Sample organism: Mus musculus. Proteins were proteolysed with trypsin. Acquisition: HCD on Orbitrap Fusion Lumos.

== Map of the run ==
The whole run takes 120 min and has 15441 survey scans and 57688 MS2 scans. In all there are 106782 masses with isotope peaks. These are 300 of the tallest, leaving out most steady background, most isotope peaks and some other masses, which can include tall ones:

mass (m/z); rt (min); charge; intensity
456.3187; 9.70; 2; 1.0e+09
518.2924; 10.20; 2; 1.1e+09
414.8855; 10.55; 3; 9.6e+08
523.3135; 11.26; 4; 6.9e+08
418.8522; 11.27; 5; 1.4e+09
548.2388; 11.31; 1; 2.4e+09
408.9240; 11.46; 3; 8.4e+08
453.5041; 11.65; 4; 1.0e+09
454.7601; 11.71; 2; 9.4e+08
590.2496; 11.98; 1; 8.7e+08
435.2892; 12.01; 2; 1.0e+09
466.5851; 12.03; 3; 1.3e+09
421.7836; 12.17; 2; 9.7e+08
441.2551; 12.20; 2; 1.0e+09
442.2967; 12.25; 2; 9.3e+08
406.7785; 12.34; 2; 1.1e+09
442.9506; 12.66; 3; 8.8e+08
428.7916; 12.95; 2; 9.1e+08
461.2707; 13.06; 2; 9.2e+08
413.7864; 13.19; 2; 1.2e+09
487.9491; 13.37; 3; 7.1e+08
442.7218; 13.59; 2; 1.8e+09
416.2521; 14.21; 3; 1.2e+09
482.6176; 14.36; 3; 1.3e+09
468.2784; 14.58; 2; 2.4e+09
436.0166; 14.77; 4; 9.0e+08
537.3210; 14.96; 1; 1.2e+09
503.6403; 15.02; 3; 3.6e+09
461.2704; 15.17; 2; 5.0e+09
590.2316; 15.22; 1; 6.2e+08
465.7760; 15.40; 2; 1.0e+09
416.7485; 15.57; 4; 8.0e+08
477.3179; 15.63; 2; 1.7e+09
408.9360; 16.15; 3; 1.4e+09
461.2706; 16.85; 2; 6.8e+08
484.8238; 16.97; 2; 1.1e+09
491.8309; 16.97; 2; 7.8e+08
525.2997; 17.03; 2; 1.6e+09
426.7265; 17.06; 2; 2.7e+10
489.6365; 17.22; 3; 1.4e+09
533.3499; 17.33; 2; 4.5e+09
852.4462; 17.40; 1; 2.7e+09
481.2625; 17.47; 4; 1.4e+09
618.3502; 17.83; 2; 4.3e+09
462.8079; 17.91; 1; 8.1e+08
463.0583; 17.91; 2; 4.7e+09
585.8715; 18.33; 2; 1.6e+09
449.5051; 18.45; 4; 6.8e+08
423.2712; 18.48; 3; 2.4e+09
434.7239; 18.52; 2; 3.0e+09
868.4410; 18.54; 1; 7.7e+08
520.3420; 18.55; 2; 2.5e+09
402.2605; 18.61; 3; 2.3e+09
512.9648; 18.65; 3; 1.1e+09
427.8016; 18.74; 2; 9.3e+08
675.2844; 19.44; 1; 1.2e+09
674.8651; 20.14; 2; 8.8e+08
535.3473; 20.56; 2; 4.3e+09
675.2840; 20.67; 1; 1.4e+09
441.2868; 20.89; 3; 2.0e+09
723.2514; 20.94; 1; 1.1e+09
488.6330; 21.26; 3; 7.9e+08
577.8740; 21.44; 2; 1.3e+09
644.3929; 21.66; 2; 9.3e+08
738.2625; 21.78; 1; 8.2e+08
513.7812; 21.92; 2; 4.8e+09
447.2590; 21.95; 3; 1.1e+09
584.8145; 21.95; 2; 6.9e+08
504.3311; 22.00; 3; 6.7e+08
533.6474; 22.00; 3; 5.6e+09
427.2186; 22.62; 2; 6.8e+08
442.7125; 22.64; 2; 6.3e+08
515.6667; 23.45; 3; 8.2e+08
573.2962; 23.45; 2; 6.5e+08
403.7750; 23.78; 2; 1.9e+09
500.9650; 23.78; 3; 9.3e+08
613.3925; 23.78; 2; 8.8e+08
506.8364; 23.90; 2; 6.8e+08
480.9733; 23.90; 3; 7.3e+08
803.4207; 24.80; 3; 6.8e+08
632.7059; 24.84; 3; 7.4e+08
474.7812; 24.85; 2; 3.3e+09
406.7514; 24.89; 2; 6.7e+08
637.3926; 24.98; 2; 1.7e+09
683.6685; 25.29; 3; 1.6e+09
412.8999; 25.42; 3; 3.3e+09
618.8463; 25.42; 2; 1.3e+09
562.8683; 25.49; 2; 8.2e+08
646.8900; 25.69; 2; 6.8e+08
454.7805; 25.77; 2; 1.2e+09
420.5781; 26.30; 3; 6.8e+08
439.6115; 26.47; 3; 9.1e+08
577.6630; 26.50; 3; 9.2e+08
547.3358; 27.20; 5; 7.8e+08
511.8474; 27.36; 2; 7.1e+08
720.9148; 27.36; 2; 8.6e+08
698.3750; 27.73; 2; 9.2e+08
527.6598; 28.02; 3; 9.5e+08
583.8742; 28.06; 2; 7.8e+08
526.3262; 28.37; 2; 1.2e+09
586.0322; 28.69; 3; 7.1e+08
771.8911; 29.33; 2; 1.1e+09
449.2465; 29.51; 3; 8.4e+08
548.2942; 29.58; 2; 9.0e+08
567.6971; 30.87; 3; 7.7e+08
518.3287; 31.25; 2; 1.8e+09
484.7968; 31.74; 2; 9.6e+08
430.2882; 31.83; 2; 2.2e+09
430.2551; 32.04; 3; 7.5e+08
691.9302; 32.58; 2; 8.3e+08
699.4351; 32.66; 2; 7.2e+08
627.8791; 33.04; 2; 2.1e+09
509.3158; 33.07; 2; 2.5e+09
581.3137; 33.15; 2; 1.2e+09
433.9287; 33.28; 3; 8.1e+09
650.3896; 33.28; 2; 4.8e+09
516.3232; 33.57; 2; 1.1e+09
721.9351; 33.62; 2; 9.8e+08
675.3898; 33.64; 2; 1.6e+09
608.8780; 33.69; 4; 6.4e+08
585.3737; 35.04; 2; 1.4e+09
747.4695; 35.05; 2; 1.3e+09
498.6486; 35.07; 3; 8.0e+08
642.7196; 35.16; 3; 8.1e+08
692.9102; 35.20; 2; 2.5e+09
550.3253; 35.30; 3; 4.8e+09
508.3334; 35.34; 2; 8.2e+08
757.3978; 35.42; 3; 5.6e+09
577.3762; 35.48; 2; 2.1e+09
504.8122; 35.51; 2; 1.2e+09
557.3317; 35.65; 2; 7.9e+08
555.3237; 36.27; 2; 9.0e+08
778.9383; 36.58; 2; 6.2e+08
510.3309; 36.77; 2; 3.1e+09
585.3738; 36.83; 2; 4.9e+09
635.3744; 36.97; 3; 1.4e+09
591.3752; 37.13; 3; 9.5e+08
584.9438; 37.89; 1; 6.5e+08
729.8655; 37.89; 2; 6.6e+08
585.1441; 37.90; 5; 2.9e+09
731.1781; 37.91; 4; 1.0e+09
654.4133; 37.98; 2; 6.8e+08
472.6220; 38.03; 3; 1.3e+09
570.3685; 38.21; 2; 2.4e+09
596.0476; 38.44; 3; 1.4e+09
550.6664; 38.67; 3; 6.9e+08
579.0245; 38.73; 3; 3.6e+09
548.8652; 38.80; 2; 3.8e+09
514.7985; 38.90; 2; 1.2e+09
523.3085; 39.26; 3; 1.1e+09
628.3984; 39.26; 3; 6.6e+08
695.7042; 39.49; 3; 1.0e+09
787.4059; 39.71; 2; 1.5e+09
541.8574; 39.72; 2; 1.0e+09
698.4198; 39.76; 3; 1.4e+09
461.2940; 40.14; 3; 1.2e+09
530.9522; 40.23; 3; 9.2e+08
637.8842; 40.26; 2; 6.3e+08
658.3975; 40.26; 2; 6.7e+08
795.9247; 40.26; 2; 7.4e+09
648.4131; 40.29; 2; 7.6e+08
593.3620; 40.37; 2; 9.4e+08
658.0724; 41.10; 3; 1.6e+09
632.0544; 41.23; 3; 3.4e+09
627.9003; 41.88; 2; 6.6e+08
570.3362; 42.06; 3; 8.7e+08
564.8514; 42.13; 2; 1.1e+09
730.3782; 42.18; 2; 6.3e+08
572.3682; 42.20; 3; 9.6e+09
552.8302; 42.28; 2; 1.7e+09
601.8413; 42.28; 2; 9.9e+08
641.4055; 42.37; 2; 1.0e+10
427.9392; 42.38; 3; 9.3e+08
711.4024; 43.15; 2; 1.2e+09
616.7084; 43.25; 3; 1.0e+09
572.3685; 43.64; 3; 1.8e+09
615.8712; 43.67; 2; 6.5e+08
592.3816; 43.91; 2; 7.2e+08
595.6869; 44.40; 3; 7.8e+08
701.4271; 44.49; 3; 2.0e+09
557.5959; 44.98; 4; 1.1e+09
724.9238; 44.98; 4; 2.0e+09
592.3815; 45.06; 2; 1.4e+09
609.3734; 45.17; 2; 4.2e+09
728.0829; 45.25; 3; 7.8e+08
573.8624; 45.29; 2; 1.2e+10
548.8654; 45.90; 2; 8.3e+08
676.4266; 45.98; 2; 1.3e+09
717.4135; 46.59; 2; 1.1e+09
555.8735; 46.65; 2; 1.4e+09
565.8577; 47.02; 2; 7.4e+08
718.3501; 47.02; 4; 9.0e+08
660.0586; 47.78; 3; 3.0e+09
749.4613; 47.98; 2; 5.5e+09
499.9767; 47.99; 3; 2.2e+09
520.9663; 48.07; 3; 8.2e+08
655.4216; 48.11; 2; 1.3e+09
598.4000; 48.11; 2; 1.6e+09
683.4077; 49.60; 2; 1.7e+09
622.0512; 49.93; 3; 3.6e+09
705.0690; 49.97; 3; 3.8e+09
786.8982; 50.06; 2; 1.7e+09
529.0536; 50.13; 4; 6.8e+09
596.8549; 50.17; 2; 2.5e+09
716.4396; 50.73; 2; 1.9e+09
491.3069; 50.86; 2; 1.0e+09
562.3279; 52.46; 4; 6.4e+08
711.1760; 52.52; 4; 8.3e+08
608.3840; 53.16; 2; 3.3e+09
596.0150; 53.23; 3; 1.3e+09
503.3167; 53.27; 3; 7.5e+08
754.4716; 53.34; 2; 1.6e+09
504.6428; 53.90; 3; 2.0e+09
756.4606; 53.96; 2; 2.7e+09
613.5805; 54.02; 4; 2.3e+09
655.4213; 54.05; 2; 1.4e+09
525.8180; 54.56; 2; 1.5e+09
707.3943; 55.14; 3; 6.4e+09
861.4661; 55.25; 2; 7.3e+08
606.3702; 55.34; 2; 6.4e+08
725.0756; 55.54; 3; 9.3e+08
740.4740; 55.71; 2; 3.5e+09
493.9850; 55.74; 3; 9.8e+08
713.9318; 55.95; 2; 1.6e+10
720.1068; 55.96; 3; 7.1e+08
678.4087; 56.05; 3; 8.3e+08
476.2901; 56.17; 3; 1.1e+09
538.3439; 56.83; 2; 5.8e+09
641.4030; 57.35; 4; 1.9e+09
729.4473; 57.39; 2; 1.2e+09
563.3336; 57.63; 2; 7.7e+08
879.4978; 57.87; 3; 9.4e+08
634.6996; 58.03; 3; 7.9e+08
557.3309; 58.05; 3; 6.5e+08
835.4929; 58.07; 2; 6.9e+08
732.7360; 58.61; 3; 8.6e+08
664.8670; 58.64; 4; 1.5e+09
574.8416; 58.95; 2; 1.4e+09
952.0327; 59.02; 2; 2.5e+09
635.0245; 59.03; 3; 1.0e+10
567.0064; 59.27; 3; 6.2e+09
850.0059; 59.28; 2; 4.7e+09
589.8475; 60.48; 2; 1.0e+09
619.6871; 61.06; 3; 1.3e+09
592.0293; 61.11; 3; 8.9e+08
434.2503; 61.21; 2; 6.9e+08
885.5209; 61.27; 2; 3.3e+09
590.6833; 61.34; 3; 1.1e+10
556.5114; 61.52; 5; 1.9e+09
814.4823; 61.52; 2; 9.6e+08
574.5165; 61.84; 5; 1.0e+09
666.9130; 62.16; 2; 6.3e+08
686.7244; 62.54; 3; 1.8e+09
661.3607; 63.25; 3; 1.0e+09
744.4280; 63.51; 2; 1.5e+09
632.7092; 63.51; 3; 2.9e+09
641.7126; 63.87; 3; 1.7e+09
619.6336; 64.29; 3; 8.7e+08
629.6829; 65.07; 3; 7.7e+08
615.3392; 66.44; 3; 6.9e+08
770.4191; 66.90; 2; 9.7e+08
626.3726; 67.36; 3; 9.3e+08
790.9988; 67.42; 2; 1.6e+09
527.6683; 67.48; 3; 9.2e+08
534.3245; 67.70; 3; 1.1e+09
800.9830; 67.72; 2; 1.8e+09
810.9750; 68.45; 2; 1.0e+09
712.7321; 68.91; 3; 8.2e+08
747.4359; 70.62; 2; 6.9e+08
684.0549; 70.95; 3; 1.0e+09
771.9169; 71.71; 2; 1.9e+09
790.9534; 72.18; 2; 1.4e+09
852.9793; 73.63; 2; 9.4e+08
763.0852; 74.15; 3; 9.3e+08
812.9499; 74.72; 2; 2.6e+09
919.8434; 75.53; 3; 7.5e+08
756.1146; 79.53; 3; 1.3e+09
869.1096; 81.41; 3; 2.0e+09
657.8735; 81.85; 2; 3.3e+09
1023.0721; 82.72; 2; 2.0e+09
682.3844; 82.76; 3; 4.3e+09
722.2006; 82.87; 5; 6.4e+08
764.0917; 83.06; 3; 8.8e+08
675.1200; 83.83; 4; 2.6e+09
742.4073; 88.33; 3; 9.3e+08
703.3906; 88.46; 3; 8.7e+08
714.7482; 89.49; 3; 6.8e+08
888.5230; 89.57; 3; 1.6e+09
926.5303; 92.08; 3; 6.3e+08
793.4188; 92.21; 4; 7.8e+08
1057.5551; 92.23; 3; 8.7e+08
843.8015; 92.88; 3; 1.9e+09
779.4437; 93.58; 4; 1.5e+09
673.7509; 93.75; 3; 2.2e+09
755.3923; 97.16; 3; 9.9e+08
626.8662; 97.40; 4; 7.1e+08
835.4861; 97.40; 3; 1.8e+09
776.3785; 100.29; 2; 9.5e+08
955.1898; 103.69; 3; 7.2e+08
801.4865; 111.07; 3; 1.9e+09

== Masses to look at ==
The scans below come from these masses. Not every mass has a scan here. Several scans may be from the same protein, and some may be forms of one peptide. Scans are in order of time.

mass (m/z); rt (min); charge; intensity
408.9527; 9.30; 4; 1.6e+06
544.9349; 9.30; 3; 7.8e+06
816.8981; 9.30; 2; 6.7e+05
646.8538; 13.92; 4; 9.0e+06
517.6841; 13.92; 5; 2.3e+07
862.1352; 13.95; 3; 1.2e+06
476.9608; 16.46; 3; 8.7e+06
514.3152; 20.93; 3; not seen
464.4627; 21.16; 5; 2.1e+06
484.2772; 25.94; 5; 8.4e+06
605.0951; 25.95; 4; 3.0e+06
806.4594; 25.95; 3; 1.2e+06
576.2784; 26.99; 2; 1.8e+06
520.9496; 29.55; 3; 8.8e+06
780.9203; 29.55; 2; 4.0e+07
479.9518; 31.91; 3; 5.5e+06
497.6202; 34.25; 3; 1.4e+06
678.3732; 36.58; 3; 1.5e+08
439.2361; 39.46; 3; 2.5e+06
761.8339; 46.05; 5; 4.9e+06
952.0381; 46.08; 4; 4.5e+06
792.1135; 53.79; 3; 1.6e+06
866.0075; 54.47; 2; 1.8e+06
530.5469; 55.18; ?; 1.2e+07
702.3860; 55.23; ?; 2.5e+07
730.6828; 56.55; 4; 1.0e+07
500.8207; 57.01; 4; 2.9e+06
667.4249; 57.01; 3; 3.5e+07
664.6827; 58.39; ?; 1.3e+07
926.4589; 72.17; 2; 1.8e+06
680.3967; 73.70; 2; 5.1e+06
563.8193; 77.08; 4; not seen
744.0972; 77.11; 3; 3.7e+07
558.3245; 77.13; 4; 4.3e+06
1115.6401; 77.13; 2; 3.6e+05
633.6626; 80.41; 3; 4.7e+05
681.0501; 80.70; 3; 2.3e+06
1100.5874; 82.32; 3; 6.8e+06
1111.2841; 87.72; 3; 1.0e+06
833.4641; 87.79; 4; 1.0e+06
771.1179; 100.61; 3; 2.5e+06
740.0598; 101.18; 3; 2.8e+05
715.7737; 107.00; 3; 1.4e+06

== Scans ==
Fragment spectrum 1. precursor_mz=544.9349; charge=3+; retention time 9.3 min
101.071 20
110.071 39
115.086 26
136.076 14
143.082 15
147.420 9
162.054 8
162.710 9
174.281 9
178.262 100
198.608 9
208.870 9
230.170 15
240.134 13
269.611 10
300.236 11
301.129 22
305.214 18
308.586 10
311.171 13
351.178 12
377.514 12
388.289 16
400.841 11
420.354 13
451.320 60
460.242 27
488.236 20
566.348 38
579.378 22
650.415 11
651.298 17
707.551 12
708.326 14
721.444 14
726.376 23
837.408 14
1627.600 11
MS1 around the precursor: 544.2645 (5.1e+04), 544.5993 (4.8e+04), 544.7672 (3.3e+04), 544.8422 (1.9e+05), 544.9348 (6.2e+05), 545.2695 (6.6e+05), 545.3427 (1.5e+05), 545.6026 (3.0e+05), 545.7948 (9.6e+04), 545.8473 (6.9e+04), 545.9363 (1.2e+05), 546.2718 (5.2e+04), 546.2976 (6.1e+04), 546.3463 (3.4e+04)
Peak annotations: 451.320: y1; 566.348: y2; 726.376: y3; 143.082: b2; 351.178: b4; 488.236: b5; 651.298: b6; 708.326: b7; 837.408: y4-NH3; 115.086: a2; 460.242: a5; 301.129: internal HY; 101.071: imm. Q; 110.071: imm. H; 136.076: imm. Y; 305.214: intact tag
Proposed peptides:
  AAAHHYGAQC(+57.02)DK(+304.21): 99%

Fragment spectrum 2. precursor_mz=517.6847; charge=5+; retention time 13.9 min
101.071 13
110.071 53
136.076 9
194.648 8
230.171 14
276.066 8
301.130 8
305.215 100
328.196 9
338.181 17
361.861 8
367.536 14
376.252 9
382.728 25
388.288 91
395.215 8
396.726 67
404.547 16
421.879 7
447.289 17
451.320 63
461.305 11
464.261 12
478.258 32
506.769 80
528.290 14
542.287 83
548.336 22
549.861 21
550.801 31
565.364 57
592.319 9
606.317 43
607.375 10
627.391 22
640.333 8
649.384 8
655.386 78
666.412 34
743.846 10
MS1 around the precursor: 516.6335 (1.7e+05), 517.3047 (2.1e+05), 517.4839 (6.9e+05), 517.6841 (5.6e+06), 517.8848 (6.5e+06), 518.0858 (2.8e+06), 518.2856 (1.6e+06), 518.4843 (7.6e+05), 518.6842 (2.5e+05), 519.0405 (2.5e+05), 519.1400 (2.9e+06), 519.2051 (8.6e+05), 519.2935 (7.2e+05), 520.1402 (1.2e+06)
Peak annotations: 451.320: y1; 565.364: y2; 666.412: y3; 549.861: y4++; 607.375: y5++; 376.252: b1; 447.289: b2; 655.386: b4; 328.196: b4++; 396.726: b5++; 478.258: b6++; 506.769: b7++; 338.181: b7+++; 542.287: b8++; 361.861: b8+++; 606.317: b9++; 404.547: b9+++; 743.846: b11++; 640.333: b12+++; 548.336: y2-NH3; 649.384: y3-NH3; 627.391: a4; 276.066: internal C(+57.02)D; 301.130: internal HY; 101.071: imm. Q; 110.071: imm. H; 136.076: imm. Y; 305.215: intact tag
Proposed peptides:
  (+304.21)-AAAHHYGAQC(+57.02)DK(+304.21)TNK(+304.21): 99%

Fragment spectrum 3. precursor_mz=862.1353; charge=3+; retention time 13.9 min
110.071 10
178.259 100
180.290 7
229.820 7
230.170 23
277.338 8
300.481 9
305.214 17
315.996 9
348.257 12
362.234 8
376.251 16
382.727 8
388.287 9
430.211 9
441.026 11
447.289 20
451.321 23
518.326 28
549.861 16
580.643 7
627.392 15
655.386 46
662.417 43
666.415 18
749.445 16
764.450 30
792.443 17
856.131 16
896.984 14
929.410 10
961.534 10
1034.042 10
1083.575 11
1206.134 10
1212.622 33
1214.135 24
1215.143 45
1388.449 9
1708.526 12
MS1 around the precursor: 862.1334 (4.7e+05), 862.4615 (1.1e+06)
The same neutral mass as scan 2, in a different charge state and at about the same time. Shared peaks include scan 2's b1, b2, b4, y1, y3 and y4++.
Peak annotations: 451.321: y1; 666.415: y3; 549.861: y4++; 896.984: y10++; 1034.042: y12++; 376.251: b1; 447.289: b2; 518.326: b3; 655.386: b4; 792.443: b5; 1083.575: b8; 348.257: a1; 627.392: a4; 764.450: a5; 856.131: precursor-H2O+++; 110.071: imm. H; 305.214: intact tag
Proposed peptides:
  (+304.21)-AAAHHYGAQC(+57.02)DK(+304.21)TNK(+304.21): 99%

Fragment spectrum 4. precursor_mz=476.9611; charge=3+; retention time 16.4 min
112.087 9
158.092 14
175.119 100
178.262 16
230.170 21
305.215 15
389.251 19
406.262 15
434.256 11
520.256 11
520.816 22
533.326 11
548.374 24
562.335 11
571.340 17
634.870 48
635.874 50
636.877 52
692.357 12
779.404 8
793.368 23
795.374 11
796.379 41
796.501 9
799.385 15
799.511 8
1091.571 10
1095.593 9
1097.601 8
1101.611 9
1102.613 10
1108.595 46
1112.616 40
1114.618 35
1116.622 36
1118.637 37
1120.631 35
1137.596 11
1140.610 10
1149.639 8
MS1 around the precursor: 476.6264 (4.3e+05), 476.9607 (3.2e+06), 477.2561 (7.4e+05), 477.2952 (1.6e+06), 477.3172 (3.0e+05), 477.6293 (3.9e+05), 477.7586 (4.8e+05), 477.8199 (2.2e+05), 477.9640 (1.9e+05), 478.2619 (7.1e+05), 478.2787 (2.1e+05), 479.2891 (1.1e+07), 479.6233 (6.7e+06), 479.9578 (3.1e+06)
Peak annotations: 175.119: y1; 389.251: y3; 692.357: y6; 520.816: b4++; 571.340: b5++; 158.092: y1-NH3; 562.335: b5-H2O++; 112.087: imm. R-NH3; 305.215: intact tag
Proposed peptides:
  (+304.21)-K(+304.21)SSETLR: 98%

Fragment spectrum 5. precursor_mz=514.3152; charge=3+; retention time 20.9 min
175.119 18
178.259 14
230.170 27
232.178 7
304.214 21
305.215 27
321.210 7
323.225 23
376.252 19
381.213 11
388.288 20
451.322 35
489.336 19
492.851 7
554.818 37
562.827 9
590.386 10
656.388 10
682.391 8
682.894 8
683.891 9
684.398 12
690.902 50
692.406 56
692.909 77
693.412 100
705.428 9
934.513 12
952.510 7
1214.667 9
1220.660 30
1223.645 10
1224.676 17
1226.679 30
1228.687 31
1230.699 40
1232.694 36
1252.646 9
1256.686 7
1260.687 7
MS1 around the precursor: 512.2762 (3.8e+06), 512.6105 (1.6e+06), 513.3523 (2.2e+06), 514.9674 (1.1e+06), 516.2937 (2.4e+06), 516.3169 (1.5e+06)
Peak annotations: 451.322: y1; 304.214: y2++; 376.252: b1; 489.336: b2; 590.386: b3; 934.513: b6; 705.428: y3-NH3; 305.215: intact tag
Proposed peptides:
  (+304.21)-ALTQTDRK(+304.21): 90%

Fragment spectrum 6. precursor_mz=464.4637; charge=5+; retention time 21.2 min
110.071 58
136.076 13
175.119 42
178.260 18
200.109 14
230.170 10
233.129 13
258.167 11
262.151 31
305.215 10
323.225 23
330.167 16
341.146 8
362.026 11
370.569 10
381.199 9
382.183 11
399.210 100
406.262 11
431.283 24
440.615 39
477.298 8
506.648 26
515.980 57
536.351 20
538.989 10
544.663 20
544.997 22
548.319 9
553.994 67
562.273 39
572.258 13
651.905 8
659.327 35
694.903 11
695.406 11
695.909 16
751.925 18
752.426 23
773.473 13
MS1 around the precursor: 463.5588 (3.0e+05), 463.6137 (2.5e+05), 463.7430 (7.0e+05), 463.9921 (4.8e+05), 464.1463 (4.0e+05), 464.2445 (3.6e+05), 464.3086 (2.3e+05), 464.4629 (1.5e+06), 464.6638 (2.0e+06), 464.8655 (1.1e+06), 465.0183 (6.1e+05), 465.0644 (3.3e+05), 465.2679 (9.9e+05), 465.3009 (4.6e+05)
Peak annotations: 175.119: y1; 262.151: y2; 399.210: y3; 200.109: y3++; 562.273: y4; 659.327: y5; 330.167: y5++; 477.298: b3++; 370.569: b4+++; 440.615: b6+++; 773.473: b8++; 515.980: b8+++; 553.994: b9+++; 381.199: y3-H2O; 382.183: y3-NH3; 651.905: b6-NH3++; 341.146: internal PEN; 110.071: imm. H; 136.076: imm. Y; 305.215: intact tag
Proposed peptides:
  (+304.21)-K(+304.21)TDRPLPENPYHSR: 99%

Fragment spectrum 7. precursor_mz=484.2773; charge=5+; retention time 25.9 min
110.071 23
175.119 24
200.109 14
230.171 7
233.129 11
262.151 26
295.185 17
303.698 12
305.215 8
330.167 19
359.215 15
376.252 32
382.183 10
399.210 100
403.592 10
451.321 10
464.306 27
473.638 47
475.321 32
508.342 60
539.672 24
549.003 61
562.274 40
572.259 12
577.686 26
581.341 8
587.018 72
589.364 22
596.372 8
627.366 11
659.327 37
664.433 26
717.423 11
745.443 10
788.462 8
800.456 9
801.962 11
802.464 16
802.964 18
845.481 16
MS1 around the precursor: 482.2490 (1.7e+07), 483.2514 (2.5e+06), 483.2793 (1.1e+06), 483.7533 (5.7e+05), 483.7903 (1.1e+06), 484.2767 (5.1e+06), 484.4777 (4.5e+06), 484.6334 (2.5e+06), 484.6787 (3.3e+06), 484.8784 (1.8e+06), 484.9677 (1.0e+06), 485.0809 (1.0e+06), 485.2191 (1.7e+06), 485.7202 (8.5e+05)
Compared with scan 6, this peptide measures about 99.07 Da heavier. Recurring here: that scan's y1, y2, y3, y3++, y4, y5 and y5++. Shifted by that mass, divided by the ion's charge: scan 6's b4+++ to 403.592 (b5+++ here), b6+++ to 473.638 (b7+++ here), b8+++ to 549.003 (b9+++ here), b9+++ to 587.018 (b10+++ here).
Peak annotations: 175.119: y1; 262.151: y2; 399.210: y3; 200.109: y3++; 562.274: y4; 659.327: y5; 330.167: y5++; 403.592: b5+++; 473.638: b7+++; 549.003: b9+++; 587.018: b10+++; 382.183: y3-NH3; 596.372: b5-NH3++; 110.071: imm. H; 305.215: intact tag
Proposed peptides:
  (+304.21)-VK(+304.21)TDRPLPENPYHSR: 99%

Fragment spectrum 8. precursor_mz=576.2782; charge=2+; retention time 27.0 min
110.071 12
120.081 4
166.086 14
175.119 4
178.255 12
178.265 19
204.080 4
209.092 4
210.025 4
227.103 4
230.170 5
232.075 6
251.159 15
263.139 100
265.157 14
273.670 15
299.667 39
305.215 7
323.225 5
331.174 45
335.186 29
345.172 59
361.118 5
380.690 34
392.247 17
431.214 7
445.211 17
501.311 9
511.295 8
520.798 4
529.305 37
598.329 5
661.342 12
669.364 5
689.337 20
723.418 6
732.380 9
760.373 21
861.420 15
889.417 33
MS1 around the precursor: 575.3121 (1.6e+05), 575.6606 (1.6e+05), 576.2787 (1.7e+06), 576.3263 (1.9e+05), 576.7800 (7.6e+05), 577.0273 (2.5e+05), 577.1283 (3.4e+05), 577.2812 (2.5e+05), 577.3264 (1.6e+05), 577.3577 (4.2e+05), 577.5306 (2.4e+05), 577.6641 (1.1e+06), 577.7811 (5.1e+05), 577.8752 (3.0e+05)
Peak annotations: 166.086: y1; 263.139: y2; 392.247: b1; 529.305: b2; 689.337: b3; 760.373: b4; 380.690: b4++; 889.417: b5; 445.211: b5++; 511.295: b2-H2O; 501.311: a2; 661.342: a3; 732.380: a4; 861.420: a5; 204.080: internal C(+57.02)A-CO; 209.092: internal EP-H2O; 227.103: internal EP; 232.075: internal C(+57.02)A; 361.118: internal C(+57.02)AE; 110.071: imm. H; 120.081: imm. F; 305.215: intact tag
Proposed peptides:
  (+304.21)-SHC(+57.02)AEPF: 99%

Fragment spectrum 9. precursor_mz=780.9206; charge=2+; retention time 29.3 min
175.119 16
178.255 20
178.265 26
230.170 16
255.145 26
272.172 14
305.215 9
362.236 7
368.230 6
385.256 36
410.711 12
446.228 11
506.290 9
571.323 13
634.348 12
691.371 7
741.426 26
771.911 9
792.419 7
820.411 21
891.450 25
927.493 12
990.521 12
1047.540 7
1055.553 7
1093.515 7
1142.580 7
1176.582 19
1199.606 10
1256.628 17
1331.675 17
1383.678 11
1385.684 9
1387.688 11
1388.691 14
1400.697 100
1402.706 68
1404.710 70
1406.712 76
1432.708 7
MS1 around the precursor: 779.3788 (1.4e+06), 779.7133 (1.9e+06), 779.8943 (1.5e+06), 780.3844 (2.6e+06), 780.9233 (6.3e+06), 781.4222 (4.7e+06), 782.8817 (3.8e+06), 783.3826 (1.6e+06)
Peak annotations: 175.119: y1; 272.172: y2; 385.256: y3; 571.323: y5; 741.426: y7; 927.493: y9; 1055.553: y10; 1142.580: y11; 1199.606: y12; 362.236: b1; 506.290: b3; 634.348: b4; 691.371: b5; 820.411: b6; 891.450: b7; 990.521: b8; 1047.540: b9; 1176.582: b10; 255.145: y2-NH3; 368.230: y3-NH3; 792.419: a6; 771.911: precursor-H2O++; 305.215: intact tag
Proposed peptides:
  (+304.21)-GGSQGEAVGELPR: 99%

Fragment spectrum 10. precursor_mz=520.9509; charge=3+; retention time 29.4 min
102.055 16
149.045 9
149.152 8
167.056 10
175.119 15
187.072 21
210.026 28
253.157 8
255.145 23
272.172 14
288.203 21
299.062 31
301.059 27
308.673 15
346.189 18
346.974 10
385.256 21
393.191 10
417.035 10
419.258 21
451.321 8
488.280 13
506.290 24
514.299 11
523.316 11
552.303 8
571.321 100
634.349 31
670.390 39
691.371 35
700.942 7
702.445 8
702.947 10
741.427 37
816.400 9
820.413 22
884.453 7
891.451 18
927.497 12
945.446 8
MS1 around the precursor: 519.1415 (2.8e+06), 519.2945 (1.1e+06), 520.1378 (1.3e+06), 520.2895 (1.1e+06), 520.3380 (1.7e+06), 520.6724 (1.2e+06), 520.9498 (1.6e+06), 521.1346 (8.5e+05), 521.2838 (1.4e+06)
The same neutral mass as scan 9, in a different charge state and at about the same time. Shared peaks include scan 9's b6, b7, y1, y2, y3, y5, y7 and y9.
Peak annotations: 175.119: y1; 272.172: y2; 385.256: y3; 514.299: y4; 571.321: y5; 670.390: y6; 741.427: y7; 927.497: y9; 419.258: b2; 506.290: b3; 634.349: b4; 691.371: b5; 820.413: b6; 891.451: b7; 255.145: y2-NH3; 488.280: b3-H2O; 187.072: internal GE; 102.055: imm. E
Proposed peptides:
  (+304.21)-GGSQGEAVGELPR: 99%

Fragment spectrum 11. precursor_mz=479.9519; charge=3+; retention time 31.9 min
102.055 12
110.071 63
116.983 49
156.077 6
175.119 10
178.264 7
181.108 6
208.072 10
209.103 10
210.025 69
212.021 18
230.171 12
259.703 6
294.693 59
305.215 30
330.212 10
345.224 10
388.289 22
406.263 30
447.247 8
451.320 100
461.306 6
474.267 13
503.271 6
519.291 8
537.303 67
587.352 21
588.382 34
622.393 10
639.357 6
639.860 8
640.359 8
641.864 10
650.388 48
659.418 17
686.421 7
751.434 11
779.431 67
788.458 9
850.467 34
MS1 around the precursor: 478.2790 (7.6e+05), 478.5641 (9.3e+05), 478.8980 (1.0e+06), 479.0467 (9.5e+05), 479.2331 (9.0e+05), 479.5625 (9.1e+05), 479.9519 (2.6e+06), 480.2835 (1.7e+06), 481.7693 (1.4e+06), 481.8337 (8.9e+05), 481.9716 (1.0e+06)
Peak annotations: 451.320: y1; 588.382: y2; 294.693: y2++; 659.418: y3; 330.212: y3++; 788.458: y4; 406.263: b1; 537.303: b2; 650.388: b3; 779.431: b4; 850.467: b5; 519.291: b2-H2O; 622.393: a3; 751.434: a4; 181.108: internal AH-CO; 209.103: internal AH; 102.055: imm. E; 110.071: imm. H; 305.215: intact tag
Proposed peptides:
  (+304.21)-TMLEAHK(+304.21): 99%

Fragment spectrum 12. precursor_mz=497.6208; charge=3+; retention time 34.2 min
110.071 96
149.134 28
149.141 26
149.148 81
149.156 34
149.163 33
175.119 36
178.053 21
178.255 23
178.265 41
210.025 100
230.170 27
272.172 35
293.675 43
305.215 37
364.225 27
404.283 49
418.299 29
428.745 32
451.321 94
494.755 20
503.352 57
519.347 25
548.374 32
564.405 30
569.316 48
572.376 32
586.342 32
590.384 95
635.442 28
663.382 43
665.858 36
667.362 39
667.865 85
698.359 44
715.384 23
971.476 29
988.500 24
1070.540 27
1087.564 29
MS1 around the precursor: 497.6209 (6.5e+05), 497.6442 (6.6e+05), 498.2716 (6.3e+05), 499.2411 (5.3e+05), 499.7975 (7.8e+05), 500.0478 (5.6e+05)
Peak annotations: 175.119: y1; 272.172: y2; 586.342: y5; 293.675: y5++; 715.384: y6; 988.500: y8; 494.755: y8++; 1087.564: y9; 404.283: b1; 503.352: b2; 663.382: b3; 569.316: y5-NH3; 698.359: y6-NH3; 971.476: y8-NH3; 1070.540: y9-NH3; 305.215: intact tag
Proposed peptides:
  (+304.21)-VVC(+57.02)LESARPR: 99%

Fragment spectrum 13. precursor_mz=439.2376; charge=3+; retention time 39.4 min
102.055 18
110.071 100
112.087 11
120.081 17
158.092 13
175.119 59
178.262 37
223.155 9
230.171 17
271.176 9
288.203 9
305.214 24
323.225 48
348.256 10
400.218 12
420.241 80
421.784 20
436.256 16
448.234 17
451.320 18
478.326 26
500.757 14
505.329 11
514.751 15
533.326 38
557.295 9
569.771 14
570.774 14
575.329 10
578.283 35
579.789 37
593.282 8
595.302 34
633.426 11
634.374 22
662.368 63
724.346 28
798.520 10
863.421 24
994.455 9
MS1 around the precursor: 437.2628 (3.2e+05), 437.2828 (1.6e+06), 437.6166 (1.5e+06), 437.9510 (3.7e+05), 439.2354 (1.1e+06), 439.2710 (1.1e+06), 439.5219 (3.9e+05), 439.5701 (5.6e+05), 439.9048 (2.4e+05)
Peak annotations: 175.119: y1; 288.203: y2; 448.234: y3; 595.302: y4; 724.346: y5; 436.256: b1; 514.751: b5++; 158.092: y1-NH3; 271.176: y2-NH3; 863.421: y6-NH3; 575.329: b2-NH3; 102.055: imm. E; 112.087: imm. R-NH3; 120.081: imm. F; 305.214: intact tag
Proposed peptides:
  (+304.21)-MREFC(+57.02)IR: 99%

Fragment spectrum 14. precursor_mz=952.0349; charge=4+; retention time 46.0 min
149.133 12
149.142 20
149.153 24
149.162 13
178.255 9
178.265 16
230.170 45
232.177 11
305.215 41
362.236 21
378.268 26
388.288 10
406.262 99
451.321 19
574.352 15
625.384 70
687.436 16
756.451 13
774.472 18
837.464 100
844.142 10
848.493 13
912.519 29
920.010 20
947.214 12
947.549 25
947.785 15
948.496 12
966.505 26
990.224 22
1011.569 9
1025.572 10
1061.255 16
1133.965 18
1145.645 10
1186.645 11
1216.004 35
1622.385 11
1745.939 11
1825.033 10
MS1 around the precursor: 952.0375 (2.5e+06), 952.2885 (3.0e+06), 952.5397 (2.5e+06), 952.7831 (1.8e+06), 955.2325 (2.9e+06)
Peak annotations: 451.321: y1; 625.384: y3; 837.464: y5; 966.505: y6; 756.451: y8++; 1133.965: y26+++; 406.262: b1; 574.352: b3; 687.436: b4; 774.472: b5; 848.493: b13++; 912.519: b14++; 947.214: b21+++; 990.224: b22+++; 948.496: y6-H2O; 378.268: a1; 947.785: precursor-NH3++++; 305.215: intact tag; 947.549: b21+++ isotope
Proposed peptides:
  (+304.21)-TPALSPQRPLTTQQPQSGTLK(+304.21)EPDSSK(+304.21): 90%

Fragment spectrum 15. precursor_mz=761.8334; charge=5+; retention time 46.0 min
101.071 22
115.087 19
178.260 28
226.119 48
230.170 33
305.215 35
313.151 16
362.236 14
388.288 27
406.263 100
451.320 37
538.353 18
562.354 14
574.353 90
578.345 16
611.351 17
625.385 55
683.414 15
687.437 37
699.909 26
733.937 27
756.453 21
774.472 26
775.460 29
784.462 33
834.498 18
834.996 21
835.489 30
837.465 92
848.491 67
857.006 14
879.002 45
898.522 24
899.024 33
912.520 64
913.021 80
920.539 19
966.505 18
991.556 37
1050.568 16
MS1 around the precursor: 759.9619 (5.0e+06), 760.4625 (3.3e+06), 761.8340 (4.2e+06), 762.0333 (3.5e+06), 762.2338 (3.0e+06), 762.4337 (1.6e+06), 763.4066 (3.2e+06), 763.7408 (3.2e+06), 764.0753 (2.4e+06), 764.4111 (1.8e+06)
Same neutral mass as scan 14, in a different charge state and at about the same time. Recurring here: that scan's b5, b13++, b14++, y1, y3, y5, y6 and y8++.
Peak annotations: 451.320: y1; 538.353: y2; 625.385: y3; 837.465: y5; 966.505: y6; 699.909: y7++; 756.453: y8++; 835.489: y10++; 879.002: y11++; 991.556: y13++; 406.263: b1; 574.353: b3; 687.437: b4; 774.472: b5; 578.345: b8++; 683.414: b10++; 733.937: b11++; 784.462: b12++; 848.491: b13++; 912.520: b14++; 775.460: b12-H2O++; 226.119: internal PQ; 313.151: internal SPQ; 562.354: internal K(+304.21)E; 101.071: imm. Q; 305.215: intact tag; 913.021: b14++ isotope
Proposed peptides:
  (+304.21)-TPALSPQRPLTTQQPQSGTLK(+304.21)EPDSSK(+304.21): 99%

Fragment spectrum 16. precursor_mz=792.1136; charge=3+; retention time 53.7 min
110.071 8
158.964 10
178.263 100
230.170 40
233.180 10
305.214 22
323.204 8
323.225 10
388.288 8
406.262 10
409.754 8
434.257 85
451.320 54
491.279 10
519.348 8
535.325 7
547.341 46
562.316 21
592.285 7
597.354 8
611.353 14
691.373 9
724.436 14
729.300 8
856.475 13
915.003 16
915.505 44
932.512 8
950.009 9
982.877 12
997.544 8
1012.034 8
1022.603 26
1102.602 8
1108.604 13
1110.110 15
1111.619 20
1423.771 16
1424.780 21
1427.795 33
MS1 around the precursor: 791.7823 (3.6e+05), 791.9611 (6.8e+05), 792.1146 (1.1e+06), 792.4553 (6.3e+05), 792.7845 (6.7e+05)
Peak annotations: -
Proposed peptides: unassigned

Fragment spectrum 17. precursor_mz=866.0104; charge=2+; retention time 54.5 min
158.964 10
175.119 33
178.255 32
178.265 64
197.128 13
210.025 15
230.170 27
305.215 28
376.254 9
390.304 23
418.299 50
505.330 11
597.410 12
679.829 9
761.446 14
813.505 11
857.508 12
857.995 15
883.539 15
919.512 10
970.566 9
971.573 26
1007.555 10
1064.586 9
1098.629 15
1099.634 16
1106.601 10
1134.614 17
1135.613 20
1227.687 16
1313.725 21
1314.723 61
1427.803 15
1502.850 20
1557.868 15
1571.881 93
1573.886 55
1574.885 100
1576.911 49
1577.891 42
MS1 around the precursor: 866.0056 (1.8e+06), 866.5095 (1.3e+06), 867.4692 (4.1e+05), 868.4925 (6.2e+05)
Peak annotations: 175.119: y1; 597.410: y5; 883.539: y9; 970.566: y10; 1098.629: y11; 1313.725: y13; 418.299: b1; 505.330: b2; 761.446: b4; 919.512: b6; 1134.614: b9; 390.304: a1; 857.508: precursor-NH3++; 305.215: intact tag; 1099.634: y11 isotope; 1135.613: b9 isotope
Proposed peptides:
  (+304.21)-LSQQSASGAPVLLR: 99%

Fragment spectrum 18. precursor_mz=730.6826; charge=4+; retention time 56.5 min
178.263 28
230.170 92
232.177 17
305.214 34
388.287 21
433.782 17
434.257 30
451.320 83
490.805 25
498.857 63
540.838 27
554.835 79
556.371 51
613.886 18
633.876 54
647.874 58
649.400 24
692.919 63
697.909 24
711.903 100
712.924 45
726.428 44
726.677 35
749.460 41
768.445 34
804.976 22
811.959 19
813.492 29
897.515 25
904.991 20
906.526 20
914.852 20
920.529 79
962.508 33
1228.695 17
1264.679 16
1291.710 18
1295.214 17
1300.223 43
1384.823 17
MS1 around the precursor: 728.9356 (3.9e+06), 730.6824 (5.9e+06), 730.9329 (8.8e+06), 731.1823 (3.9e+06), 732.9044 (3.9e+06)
Peak annotations: 451.320: y1; 498.857: y3++; 556.371: y4++; 613.886: y5++; 649.400: y6++; 1384.823: y7; 692.919: y7++; 749.460: y8++; 813.492: y9++; 906.526: y10++; 434.257: b1; 433.782: b2++; 490.805: b3++; 554.835: b4++; 647.874: b5++; 711.903: b6++; 768.445: b7++; 811.959: b8++; 904.991: b10++; 962.508: b11++; 804.976: y9-NH3++; 726.428: precursor-NH3++++; 305.214: intact tag; 726.677: precursor-NH3++++ isotope
Proposed peptides:
  (+304.21)-EK(+304.21)NQWQLSADDLK(+304.21)K(+304.21): 99%

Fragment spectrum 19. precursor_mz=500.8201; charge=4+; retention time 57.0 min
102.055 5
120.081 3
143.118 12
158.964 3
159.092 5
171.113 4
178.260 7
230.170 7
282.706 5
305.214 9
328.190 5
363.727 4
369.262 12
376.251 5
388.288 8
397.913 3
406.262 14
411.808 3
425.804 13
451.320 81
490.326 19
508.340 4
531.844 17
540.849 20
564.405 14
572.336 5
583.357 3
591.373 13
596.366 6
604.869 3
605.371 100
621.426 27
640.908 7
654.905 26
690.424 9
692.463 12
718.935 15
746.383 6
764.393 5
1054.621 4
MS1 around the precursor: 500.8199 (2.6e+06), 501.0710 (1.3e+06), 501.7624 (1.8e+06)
Peak annotations: 451.320: y1; 564.405: y2; 282.706: y2++; 621.426: y3; 692.463: y4; 369.262: b1++; 425.804: b2++; 490.326: b3++; 540.849: b4++; 605.371: b5++; 654.905: b6++; 690.424: b7++; 718.935: b8++; 531.844: b4-H2O++; 596.366: b5-H2O++; 143.118: internal VA-CO; 171.113: internal VA; 102.055: imm. E; 305.214: intact tag
Proposed peptides:
  (+304.21)-K(+304.21)IETEVAGLK(+304.21): 99%

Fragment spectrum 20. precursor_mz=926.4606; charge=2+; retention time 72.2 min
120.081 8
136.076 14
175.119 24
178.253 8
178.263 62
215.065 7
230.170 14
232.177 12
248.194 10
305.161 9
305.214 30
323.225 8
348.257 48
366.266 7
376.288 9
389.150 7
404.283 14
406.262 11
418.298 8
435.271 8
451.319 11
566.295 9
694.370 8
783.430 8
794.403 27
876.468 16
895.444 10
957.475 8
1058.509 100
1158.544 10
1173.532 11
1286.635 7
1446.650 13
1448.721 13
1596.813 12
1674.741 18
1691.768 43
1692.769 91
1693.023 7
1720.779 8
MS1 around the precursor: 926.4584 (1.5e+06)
Peak annotations: 175.119: y1; 435.271: y3; 694.370: y5; 895.444: y7; 1058.509: y8; 1173.532: y9; 1446.650: y11; 406.262: b1; 566.295: b2; 794.403: b4; 957.475: b5; 1158.544: b7; 305.161: y2-NH3; 389.150: internal C(+57.02)LD; 120.081: imm. F; 136.076: imm. Y; 305.214: intact tag
Proposed peptides:
  (+304.21)-TC(+57.02)LDYSNMQLFR: 99%

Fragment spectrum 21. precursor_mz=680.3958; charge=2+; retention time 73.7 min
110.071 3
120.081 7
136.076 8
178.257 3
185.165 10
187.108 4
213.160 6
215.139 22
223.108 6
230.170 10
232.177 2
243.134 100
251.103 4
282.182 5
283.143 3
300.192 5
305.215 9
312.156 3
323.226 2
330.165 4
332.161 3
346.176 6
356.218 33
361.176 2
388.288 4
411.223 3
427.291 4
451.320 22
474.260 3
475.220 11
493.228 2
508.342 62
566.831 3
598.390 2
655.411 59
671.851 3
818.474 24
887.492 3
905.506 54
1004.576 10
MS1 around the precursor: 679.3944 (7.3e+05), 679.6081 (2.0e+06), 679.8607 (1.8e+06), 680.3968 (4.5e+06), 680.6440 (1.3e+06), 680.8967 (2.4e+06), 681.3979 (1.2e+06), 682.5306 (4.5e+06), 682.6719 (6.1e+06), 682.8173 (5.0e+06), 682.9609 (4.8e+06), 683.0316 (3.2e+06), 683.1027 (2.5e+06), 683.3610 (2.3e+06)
Peak annotations: 451.320: y1; 508.342: y2; 655.411: y3; 818.474: y4; 905.506: y5; 1004.576: y6; 243.134: b2; 356.218: b3; 887.492: y5-H2O; 215.139: a2; 185.165: internal LV-CO; 187.108: internal VS; 213.160: internal LV; 223.108: internal SY-CO; 251.103: internal SY; 282.182: internal LVS-H2O; 300.192: internal LVS; 120.081: imm. F; 136.076: imm. Y; 305.215: intact tag
Proposed peptides:
  LELVSYFGK(+304.21): 99%

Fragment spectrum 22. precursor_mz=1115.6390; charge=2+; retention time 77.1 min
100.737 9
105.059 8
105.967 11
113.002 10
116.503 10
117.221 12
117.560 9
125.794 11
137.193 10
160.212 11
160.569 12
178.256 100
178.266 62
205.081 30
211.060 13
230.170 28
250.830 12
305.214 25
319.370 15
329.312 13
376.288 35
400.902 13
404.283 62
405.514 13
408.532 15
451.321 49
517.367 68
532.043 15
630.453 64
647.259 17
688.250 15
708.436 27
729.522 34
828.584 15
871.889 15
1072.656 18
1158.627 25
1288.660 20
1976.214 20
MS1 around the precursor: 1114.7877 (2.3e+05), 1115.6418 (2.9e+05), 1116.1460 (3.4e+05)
Peak annotations: 451.321: y1; 708.436: y3; 1158.627: y7; 404.283: b1; 517.367: b2; 630.453: b3; 729.522: b4; 828.584: b5; 1072.656: b7; 376.288: a1; 305.214: intact tag
Proposed peptides:
  (+304.21)-VLLVVDEPHTDWAK(+304.21): 99%

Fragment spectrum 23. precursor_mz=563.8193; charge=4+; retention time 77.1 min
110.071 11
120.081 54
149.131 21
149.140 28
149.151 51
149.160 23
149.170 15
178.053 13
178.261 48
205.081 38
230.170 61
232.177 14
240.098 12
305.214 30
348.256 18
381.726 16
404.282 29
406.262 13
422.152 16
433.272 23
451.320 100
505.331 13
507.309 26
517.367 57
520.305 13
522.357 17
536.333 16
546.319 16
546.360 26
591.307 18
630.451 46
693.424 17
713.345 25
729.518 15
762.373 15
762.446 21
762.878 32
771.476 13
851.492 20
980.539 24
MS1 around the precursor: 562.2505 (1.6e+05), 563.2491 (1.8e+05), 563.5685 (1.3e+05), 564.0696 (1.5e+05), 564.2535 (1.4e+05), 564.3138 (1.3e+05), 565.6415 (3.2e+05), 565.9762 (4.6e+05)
Peak annotations: 451.320: y1; 522.357: y2; 762.373: y10++; 404.282: b1; 517.367: b2; 630.451: b3; 729.518: b4; 505.331: y2-NH3; 110.071: imm. H; 305.214: intact tag
Proposed peptides:
  (+304.21)-VLLVVDEPHTDWAK(+304.21) with a sodium ion in place of a proton (+21.982 Da); the site is not settled: 40%

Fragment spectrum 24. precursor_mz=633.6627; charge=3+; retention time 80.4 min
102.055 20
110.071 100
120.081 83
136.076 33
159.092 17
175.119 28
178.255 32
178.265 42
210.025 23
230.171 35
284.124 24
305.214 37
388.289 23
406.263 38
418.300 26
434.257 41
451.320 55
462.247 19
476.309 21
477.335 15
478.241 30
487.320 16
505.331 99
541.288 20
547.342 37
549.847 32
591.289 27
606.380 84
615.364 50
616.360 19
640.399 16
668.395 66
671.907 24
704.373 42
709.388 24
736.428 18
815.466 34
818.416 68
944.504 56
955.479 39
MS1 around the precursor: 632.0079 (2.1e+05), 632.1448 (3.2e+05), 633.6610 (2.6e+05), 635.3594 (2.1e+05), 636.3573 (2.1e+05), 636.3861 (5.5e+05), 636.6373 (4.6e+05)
Peak annotations: 175.119: y1; 462.247: y3; 591.289: y4; 704.373: y5; 818.416: y6; 955.479: y7; 478.241: y7++; 418.300: b1; 505.331: b2; 668.395: b3; 815.466: b4; 944.504: b5; 541.288: b6++; 487.320: b2-H2O; 477.335: a2; 640.399: a3; 102.055: imm. E; 110.071: imm. H; 120.081: imm. F; 136.076: imm. Y; 159.092: imm. W; 305.214: intact tag
Proposed peptides:
  (+304.21)-LSYFEHNLETWR: 99%

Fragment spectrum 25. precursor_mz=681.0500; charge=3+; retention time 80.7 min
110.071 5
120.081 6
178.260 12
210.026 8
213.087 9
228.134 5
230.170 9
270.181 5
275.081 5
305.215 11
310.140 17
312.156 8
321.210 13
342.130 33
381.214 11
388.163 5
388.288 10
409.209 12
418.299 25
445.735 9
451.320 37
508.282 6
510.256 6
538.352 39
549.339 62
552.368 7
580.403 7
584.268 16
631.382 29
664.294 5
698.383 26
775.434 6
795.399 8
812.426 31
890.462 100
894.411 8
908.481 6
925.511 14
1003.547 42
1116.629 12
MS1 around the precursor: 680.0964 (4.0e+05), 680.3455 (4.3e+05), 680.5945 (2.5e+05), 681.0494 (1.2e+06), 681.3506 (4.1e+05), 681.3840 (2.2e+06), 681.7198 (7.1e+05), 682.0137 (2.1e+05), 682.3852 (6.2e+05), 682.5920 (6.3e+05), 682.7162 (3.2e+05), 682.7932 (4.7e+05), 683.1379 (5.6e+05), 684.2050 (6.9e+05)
Peak annotations: 451.320: y1; 538.352: y2; 698.383: y3; 812.426: y4; 925.511: y5; 418.299: b1; 549.339: b2; 775.434: b4; 890.462: b5; 1003.547: b6; 1116.629: b7; 795.399: y4-NH3; 908.481: y5-NH3; 228.134: internal IN; 275.081: internal NC(+57.02); 342.130: internal PED; 388.163: internal INC(+57.02); 305.215: intact tag
Proposed peptides:
  (+304.21)-IMPEDIIINC(+57.02)SK(+304.21): 99%

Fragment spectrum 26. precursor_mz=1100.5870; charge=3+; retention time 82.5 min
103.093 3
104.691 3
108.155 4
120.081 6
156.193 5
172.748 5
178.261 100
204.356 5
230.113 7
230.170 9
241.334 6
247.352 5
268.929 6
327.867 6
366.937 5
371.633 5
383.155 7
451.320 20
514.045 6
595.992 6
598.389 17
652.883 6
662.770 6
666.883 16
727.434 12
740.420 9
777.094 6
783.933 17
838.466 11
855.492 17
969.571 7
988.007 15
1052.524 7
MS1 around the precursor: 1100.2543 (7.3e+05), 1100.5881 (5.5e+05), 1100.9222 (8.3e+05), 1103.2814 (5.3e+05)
Peak annotations: -
Proposed peptides: unidentified

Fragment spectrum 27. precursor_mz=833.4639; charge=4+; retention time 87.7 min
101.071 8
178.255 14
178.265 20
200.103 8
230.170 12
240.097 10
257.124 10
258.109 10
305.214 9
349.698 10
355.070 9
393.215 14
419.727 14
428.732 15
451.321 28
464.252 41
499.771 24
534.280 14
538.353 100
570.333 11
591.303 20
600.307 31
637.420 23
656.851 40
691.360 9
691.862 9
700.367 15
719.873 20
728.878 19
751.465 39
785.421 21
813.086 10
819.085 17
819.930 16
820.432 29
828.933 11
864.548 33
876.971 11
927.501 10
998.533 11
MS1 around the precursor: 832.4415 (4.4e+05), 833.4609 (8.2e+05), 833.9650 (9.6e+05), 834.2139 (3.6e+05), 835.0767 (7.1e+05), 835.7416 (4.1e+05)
Peak annotations: 451.321: y1; 538.353: y2; 637.420: y3; 751.465: y4; 864.548: y5; 570.333: b3; 349.698: b4++; 785.421: b5; 393.215: b5++; 428.732: b6++; 927.501: b7; 464.252: b7++; 998.533: b8; 499.771: b8++; 600.307: b10++; 656.851: b11++; 700.367: b12++; 728.878: b13++; 828.933: b15++; 419.727: b6-H2O++; 534.280: b9-H2O++; 591.303: b10-H2O++; 691.360: b12-H2O++; 719.873: b13-H2O++; 819.930: b15-H2O++; 876.971: b16-NH3++; 200.103: internal AQ; 240.097: internal QE-H2O; 257.124: internal QQ; 258.109: internal QE; 101.071: imm. Q; 305.214: intact tag; 691.862: b12-H2O++ isotope; 820.432: b15-H2O++ isotope
Proposed peptides:
  (+304.21)-AGHQSAAASNLSGLSLQEAQQILNVSK(+304.21): 99%

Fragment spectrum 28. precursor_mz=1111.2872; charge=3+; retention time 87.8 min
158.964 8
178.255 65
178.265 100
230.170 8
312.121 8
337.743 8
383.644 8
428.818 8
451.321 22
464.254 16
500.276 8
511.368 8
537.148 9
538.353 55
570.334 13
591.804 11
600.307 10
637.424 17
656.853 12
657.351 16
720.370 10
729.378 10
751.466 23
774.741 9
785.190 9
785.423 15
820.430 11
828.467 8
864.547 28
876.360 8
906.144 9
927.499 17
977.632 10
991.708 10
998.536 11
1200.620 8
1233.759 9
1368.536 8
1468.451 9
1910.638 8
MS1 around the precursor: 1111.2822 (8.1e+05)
Peak annotations: 451.321: y1; 538.353: y2; 637.424: y3; 751.466: y4; 864.547: y5; 977.632: y6; 1233.759: y8; 570.334: b3; 785.423: b5; 927.499: b7; 464.254: b7++; 998.536: b8; 600.307: b10++; 656.853: b11++; 720.370: b13-NH3++; 820.430: b15-NH3++; 657.351: b11++ isotope
Proposed peptides:
  (+304.21)-AGHQSAAASNLSGLSLQEAQQILNVSK(+304.21) via the M+1 peak: 98%

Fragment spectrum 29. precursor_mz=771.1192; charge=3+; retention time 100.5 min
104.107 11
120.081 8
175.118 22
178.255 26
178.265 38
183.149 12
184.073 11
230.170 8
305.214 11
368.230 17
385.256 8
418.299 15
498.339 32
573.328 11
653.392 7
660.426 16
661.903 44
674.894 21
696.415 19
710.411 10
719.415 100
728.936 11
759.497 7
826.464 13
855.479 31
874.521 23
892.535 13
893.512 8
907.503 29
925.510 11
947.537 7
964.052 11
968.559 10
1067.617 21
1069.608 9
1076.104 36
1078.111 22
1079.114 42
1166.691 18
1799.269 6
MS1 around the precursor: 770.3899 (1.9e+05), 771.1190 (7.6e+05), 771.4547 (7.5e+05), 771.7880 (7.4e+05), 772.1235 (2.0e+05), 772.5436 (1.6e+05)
Peak annotations: -
Proposed peptides: unknown

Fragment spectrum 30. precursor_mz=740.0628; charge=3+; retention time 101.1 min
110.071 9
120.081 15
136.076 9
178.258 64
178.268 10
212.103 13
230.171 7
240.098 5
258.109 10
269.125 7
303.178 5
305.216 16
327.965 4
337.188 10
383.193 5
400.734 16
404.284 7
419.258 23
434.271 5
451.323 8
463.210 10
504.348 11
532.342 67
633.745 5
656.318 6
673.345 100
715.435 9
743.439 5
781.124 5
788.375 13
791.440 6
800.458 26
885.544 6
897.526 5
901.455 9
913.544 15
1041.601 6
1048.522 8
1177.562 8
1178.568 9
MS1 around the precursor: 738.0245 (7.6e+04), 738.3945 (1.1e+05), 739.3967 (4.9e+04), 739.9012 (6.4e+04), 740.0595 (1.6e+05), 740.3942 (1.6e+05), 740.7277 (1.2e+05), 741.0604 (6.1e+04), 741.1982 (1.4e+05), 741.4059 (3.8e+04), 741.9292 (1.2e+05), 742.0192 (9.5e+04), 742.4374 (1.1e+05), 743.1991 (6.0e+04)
Peak annotations: 303.178: y2; 463.210: y3; 673.345: y5; 788.375: y6; 901.455: y7; 1048.522: y8; 1177.562: y9; 419.258: b1; 532.342: b2; 743.439: b4; 800.458: b5; 913.544: b6; 1041.601: b7; 656.318: y5-NH3; 504.348: a2; 885.544: a6; 212.103: internal PN; 240.098: internal QE-H2O; 258.109: internal QE; 269.125: internal PNG; 120.081: imm. F; 305.216: intact tag; 1178.568: y9 isotope
Proposed peptides:
  (+304.21)-NIPNGLQEFLDPLC(+57.02)QR: 99%

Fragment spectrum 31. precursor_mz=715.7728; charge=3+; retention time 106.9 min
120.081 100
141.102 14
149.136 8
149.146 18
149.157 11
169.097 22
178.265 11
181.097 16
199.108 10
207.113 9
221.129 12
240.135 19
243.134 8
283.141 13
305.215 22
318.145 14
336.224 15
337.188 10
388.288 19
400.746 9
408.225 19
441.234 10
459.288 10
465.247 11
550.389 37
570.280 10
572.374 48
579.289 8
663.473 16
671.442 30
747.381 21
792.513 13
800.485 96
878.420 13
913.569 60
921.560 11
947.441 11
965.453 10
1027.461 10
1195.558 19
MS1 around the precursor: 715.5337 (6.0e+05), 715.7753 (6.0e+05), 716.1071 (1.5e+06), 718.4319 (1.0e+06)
Peak annotations: 550.389: y2; 663.473: y3; 792.513: y4; 921.560: y5; 459.288: b2; 572.374: b3; 671.442: b4; 800.485: b5; 913.569: b6; 441.234: internal ELPT; 570.280: internal PTLEE; 305.215: intact tag
Proposed peptides:
  (+304.21)-PGIVELPTLEELK(+304.21)V: 99%

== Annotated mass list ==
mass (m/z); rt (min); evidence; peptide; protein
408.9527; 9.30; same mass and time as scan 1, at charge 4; AAAHHYGAQC(+57.02)DK(+304.21); Ndufa8
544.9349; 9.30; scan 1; AAAHHYGAQC(+57.02)DK(+304.21); Ndufa8
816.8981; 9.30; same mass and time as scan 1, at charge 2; AAAHHYGAQC(+57.02)DK(+304.21); Ndufa8
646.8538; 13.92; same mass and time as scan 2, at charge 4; (+304.21)-AAAHHYGAQC(+57.02)DK(+304.21)TNK(+304.21); Ndufa8
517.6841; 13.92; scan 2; (+304.21)-AAAHHYGAQC(+57.02)DK(+304.21)TNK(+304.21); Ndufa8
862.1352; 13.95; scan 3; (+304.21)-AAAHHYGAQC(+57.02)DK(+304.21)TNK(+304.21); Ndufa8
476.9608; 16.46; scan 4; (+304.21)-K(+304.21)SSETLR; Cnp
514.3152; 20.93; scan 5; (+304.21)-ALTQTDRK(+304.21); Mcur1
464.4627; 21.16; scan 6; (+304.21)-K(+304.21)TDRPLPENPYHSR; Ndufa8
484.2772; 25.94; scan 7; (+304.21)-VK(+304.21)TDRPLPENPYHSR; Ndufa8
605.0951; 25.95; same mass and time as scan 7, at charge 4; (+304.21)-VK(+304.21)TDRPLPENPYHSR; Ndufa8
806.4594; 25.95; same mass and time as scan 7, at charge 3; (+304.21)-VK(+304.21)TDRPLPENPYHSR; Ndufa8
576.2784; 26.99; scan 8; (+304.21)-SHC(+57.02)AEPF; Ndufa8
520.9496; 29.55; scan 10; (+304.21)-GGSQGEAVGELPR; Cnp
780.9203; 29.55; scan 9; (+304.21)-GGSQGEAVGELPR; Cnp
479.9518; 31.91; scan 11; (+304.21)-TMLEAHK(+304.21); Mcur1
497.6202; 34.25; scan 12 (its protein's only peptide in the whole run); (+304.21)-VVC(+57.02)LESARPR; Lemd2 (rests on one peptide)
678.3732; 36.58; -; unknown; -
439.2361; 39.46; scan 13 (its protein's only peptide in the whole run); (+304.21)-MREFC(+57.02)IR; Blmh (rests on one peptide)
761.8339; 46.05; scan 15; (+304.21)-TPALSPQRPLTTQQPQSGTLK(+304.21)EPDSSK(+304.21); Syn2
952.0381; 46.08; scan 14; (+304.21)-TPALSPQRPLTTQQPQSGTLK(+304.21)EPDSSK(+304.21); Syn2
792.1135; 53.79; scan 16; unknown; -
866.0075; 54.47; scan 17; (+304.21)-LSQQSASGAPVLLR; Ethe1
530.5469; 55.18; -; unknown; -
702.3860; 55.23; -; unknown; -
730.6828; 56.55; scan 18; (+304.21)-EK(+304.21)NQWQLSADDLK(+304.21)K(+304.21); Cnp
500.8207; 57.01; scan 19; (+304.21)-K(+304.21)IETEVAGLK(+304.21); Mcur1
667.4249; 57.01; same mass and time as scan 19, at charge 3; (+304.21)-K(+304.21)IETEVAGLK(+304.21); Mcur1
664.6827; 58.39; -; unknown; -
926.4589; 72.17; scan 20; (+304.21)-TC(+57.02)LDYSNMQLFR; Ndufa8
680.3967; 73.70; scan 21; LELVSYFGK(+304.21); Cnp
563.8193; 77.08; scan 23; (+304.21)-VLLVVDEPHTDWAK(+304.21), carrying a sodium ion in place of a proton (+21.982 Da) at an undetermined site (only a guess); Syn2, if the peptide is right
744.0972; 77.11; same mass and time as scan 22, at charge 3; (+304.21)-VLLVVDEPHTDWAK(+304.21); Syn2
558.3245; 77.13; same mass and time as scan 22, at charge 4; (+304.21)-VLLVVDEPHTDWAK(+304.21); Syn2
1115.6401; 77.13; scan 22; (+304.21)-VLLVVDEPHTDWAK(+304.21); Syn2
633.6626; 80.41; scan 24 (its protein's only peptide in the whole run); (+304.21)-LSYFEHNLETWR; Gnl1 (rests on one peptide)
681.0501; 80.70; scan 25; (+304.21)-IMPEDIIINC(+57.02)SK(+304.21); Top1
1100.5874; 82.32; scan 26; unknown; -
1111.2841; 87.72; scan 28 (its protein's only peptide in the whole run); (+304.21)-AGHQSAAASNLSGLSLQEAQQILNVSK(+304.21) via the M+1 peak; Pam16 (rests on one peptide)
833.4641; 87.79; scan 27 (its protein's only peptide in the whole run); (+304.21)-AGHQSAAASNLSGLSLQEAQQILNVSK(+304.21); Pam16 (rests on one peptide)
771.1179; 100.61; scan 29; unknown; -
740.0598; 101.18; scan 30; (+304.21)-NIPNGLQEFLDPLC(+57.02)QR; Afdn
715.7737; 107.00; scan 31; (+304.21)-PGIVELPTLEELK(+304.21)V; Ndufa8

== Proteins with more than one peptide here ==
- Scans 1, 2, 3, 6, 7, 8, 20 and 31: 7 peptides of NADH dehydrogenase [ubiquinone] 1 alpha subcomplex subunit 8 (Ndufa8, Q9DCJ5). These scans cover residues 2-15, 27-41, 76-82, 87-98 and 131-145 of its 172 residues.
- Scans 4, 9, 10, 18 and 21: 4 peptides of 2',3'-cyclic-nucleotide 3'-phosphodiesterase (Cnp, P16330). These scans cover residues 162-175, 196-202, 235-243 and 356-368 of its 420 residues.
- Scans 5, 11 and 19: 3 peptides of Mitochondrial calcium uniporter regulator 1 (Mcur1, Q9CXD6). These scans cover residues 291-314 of its 340 residues.
- Scans 14, 15 and 22: 2 peptides of Synapsin-2 (Syn2, Q64332). These scans cover residues 116-129 and 422-448 of its 586 residues. Scan 23 may belong here too.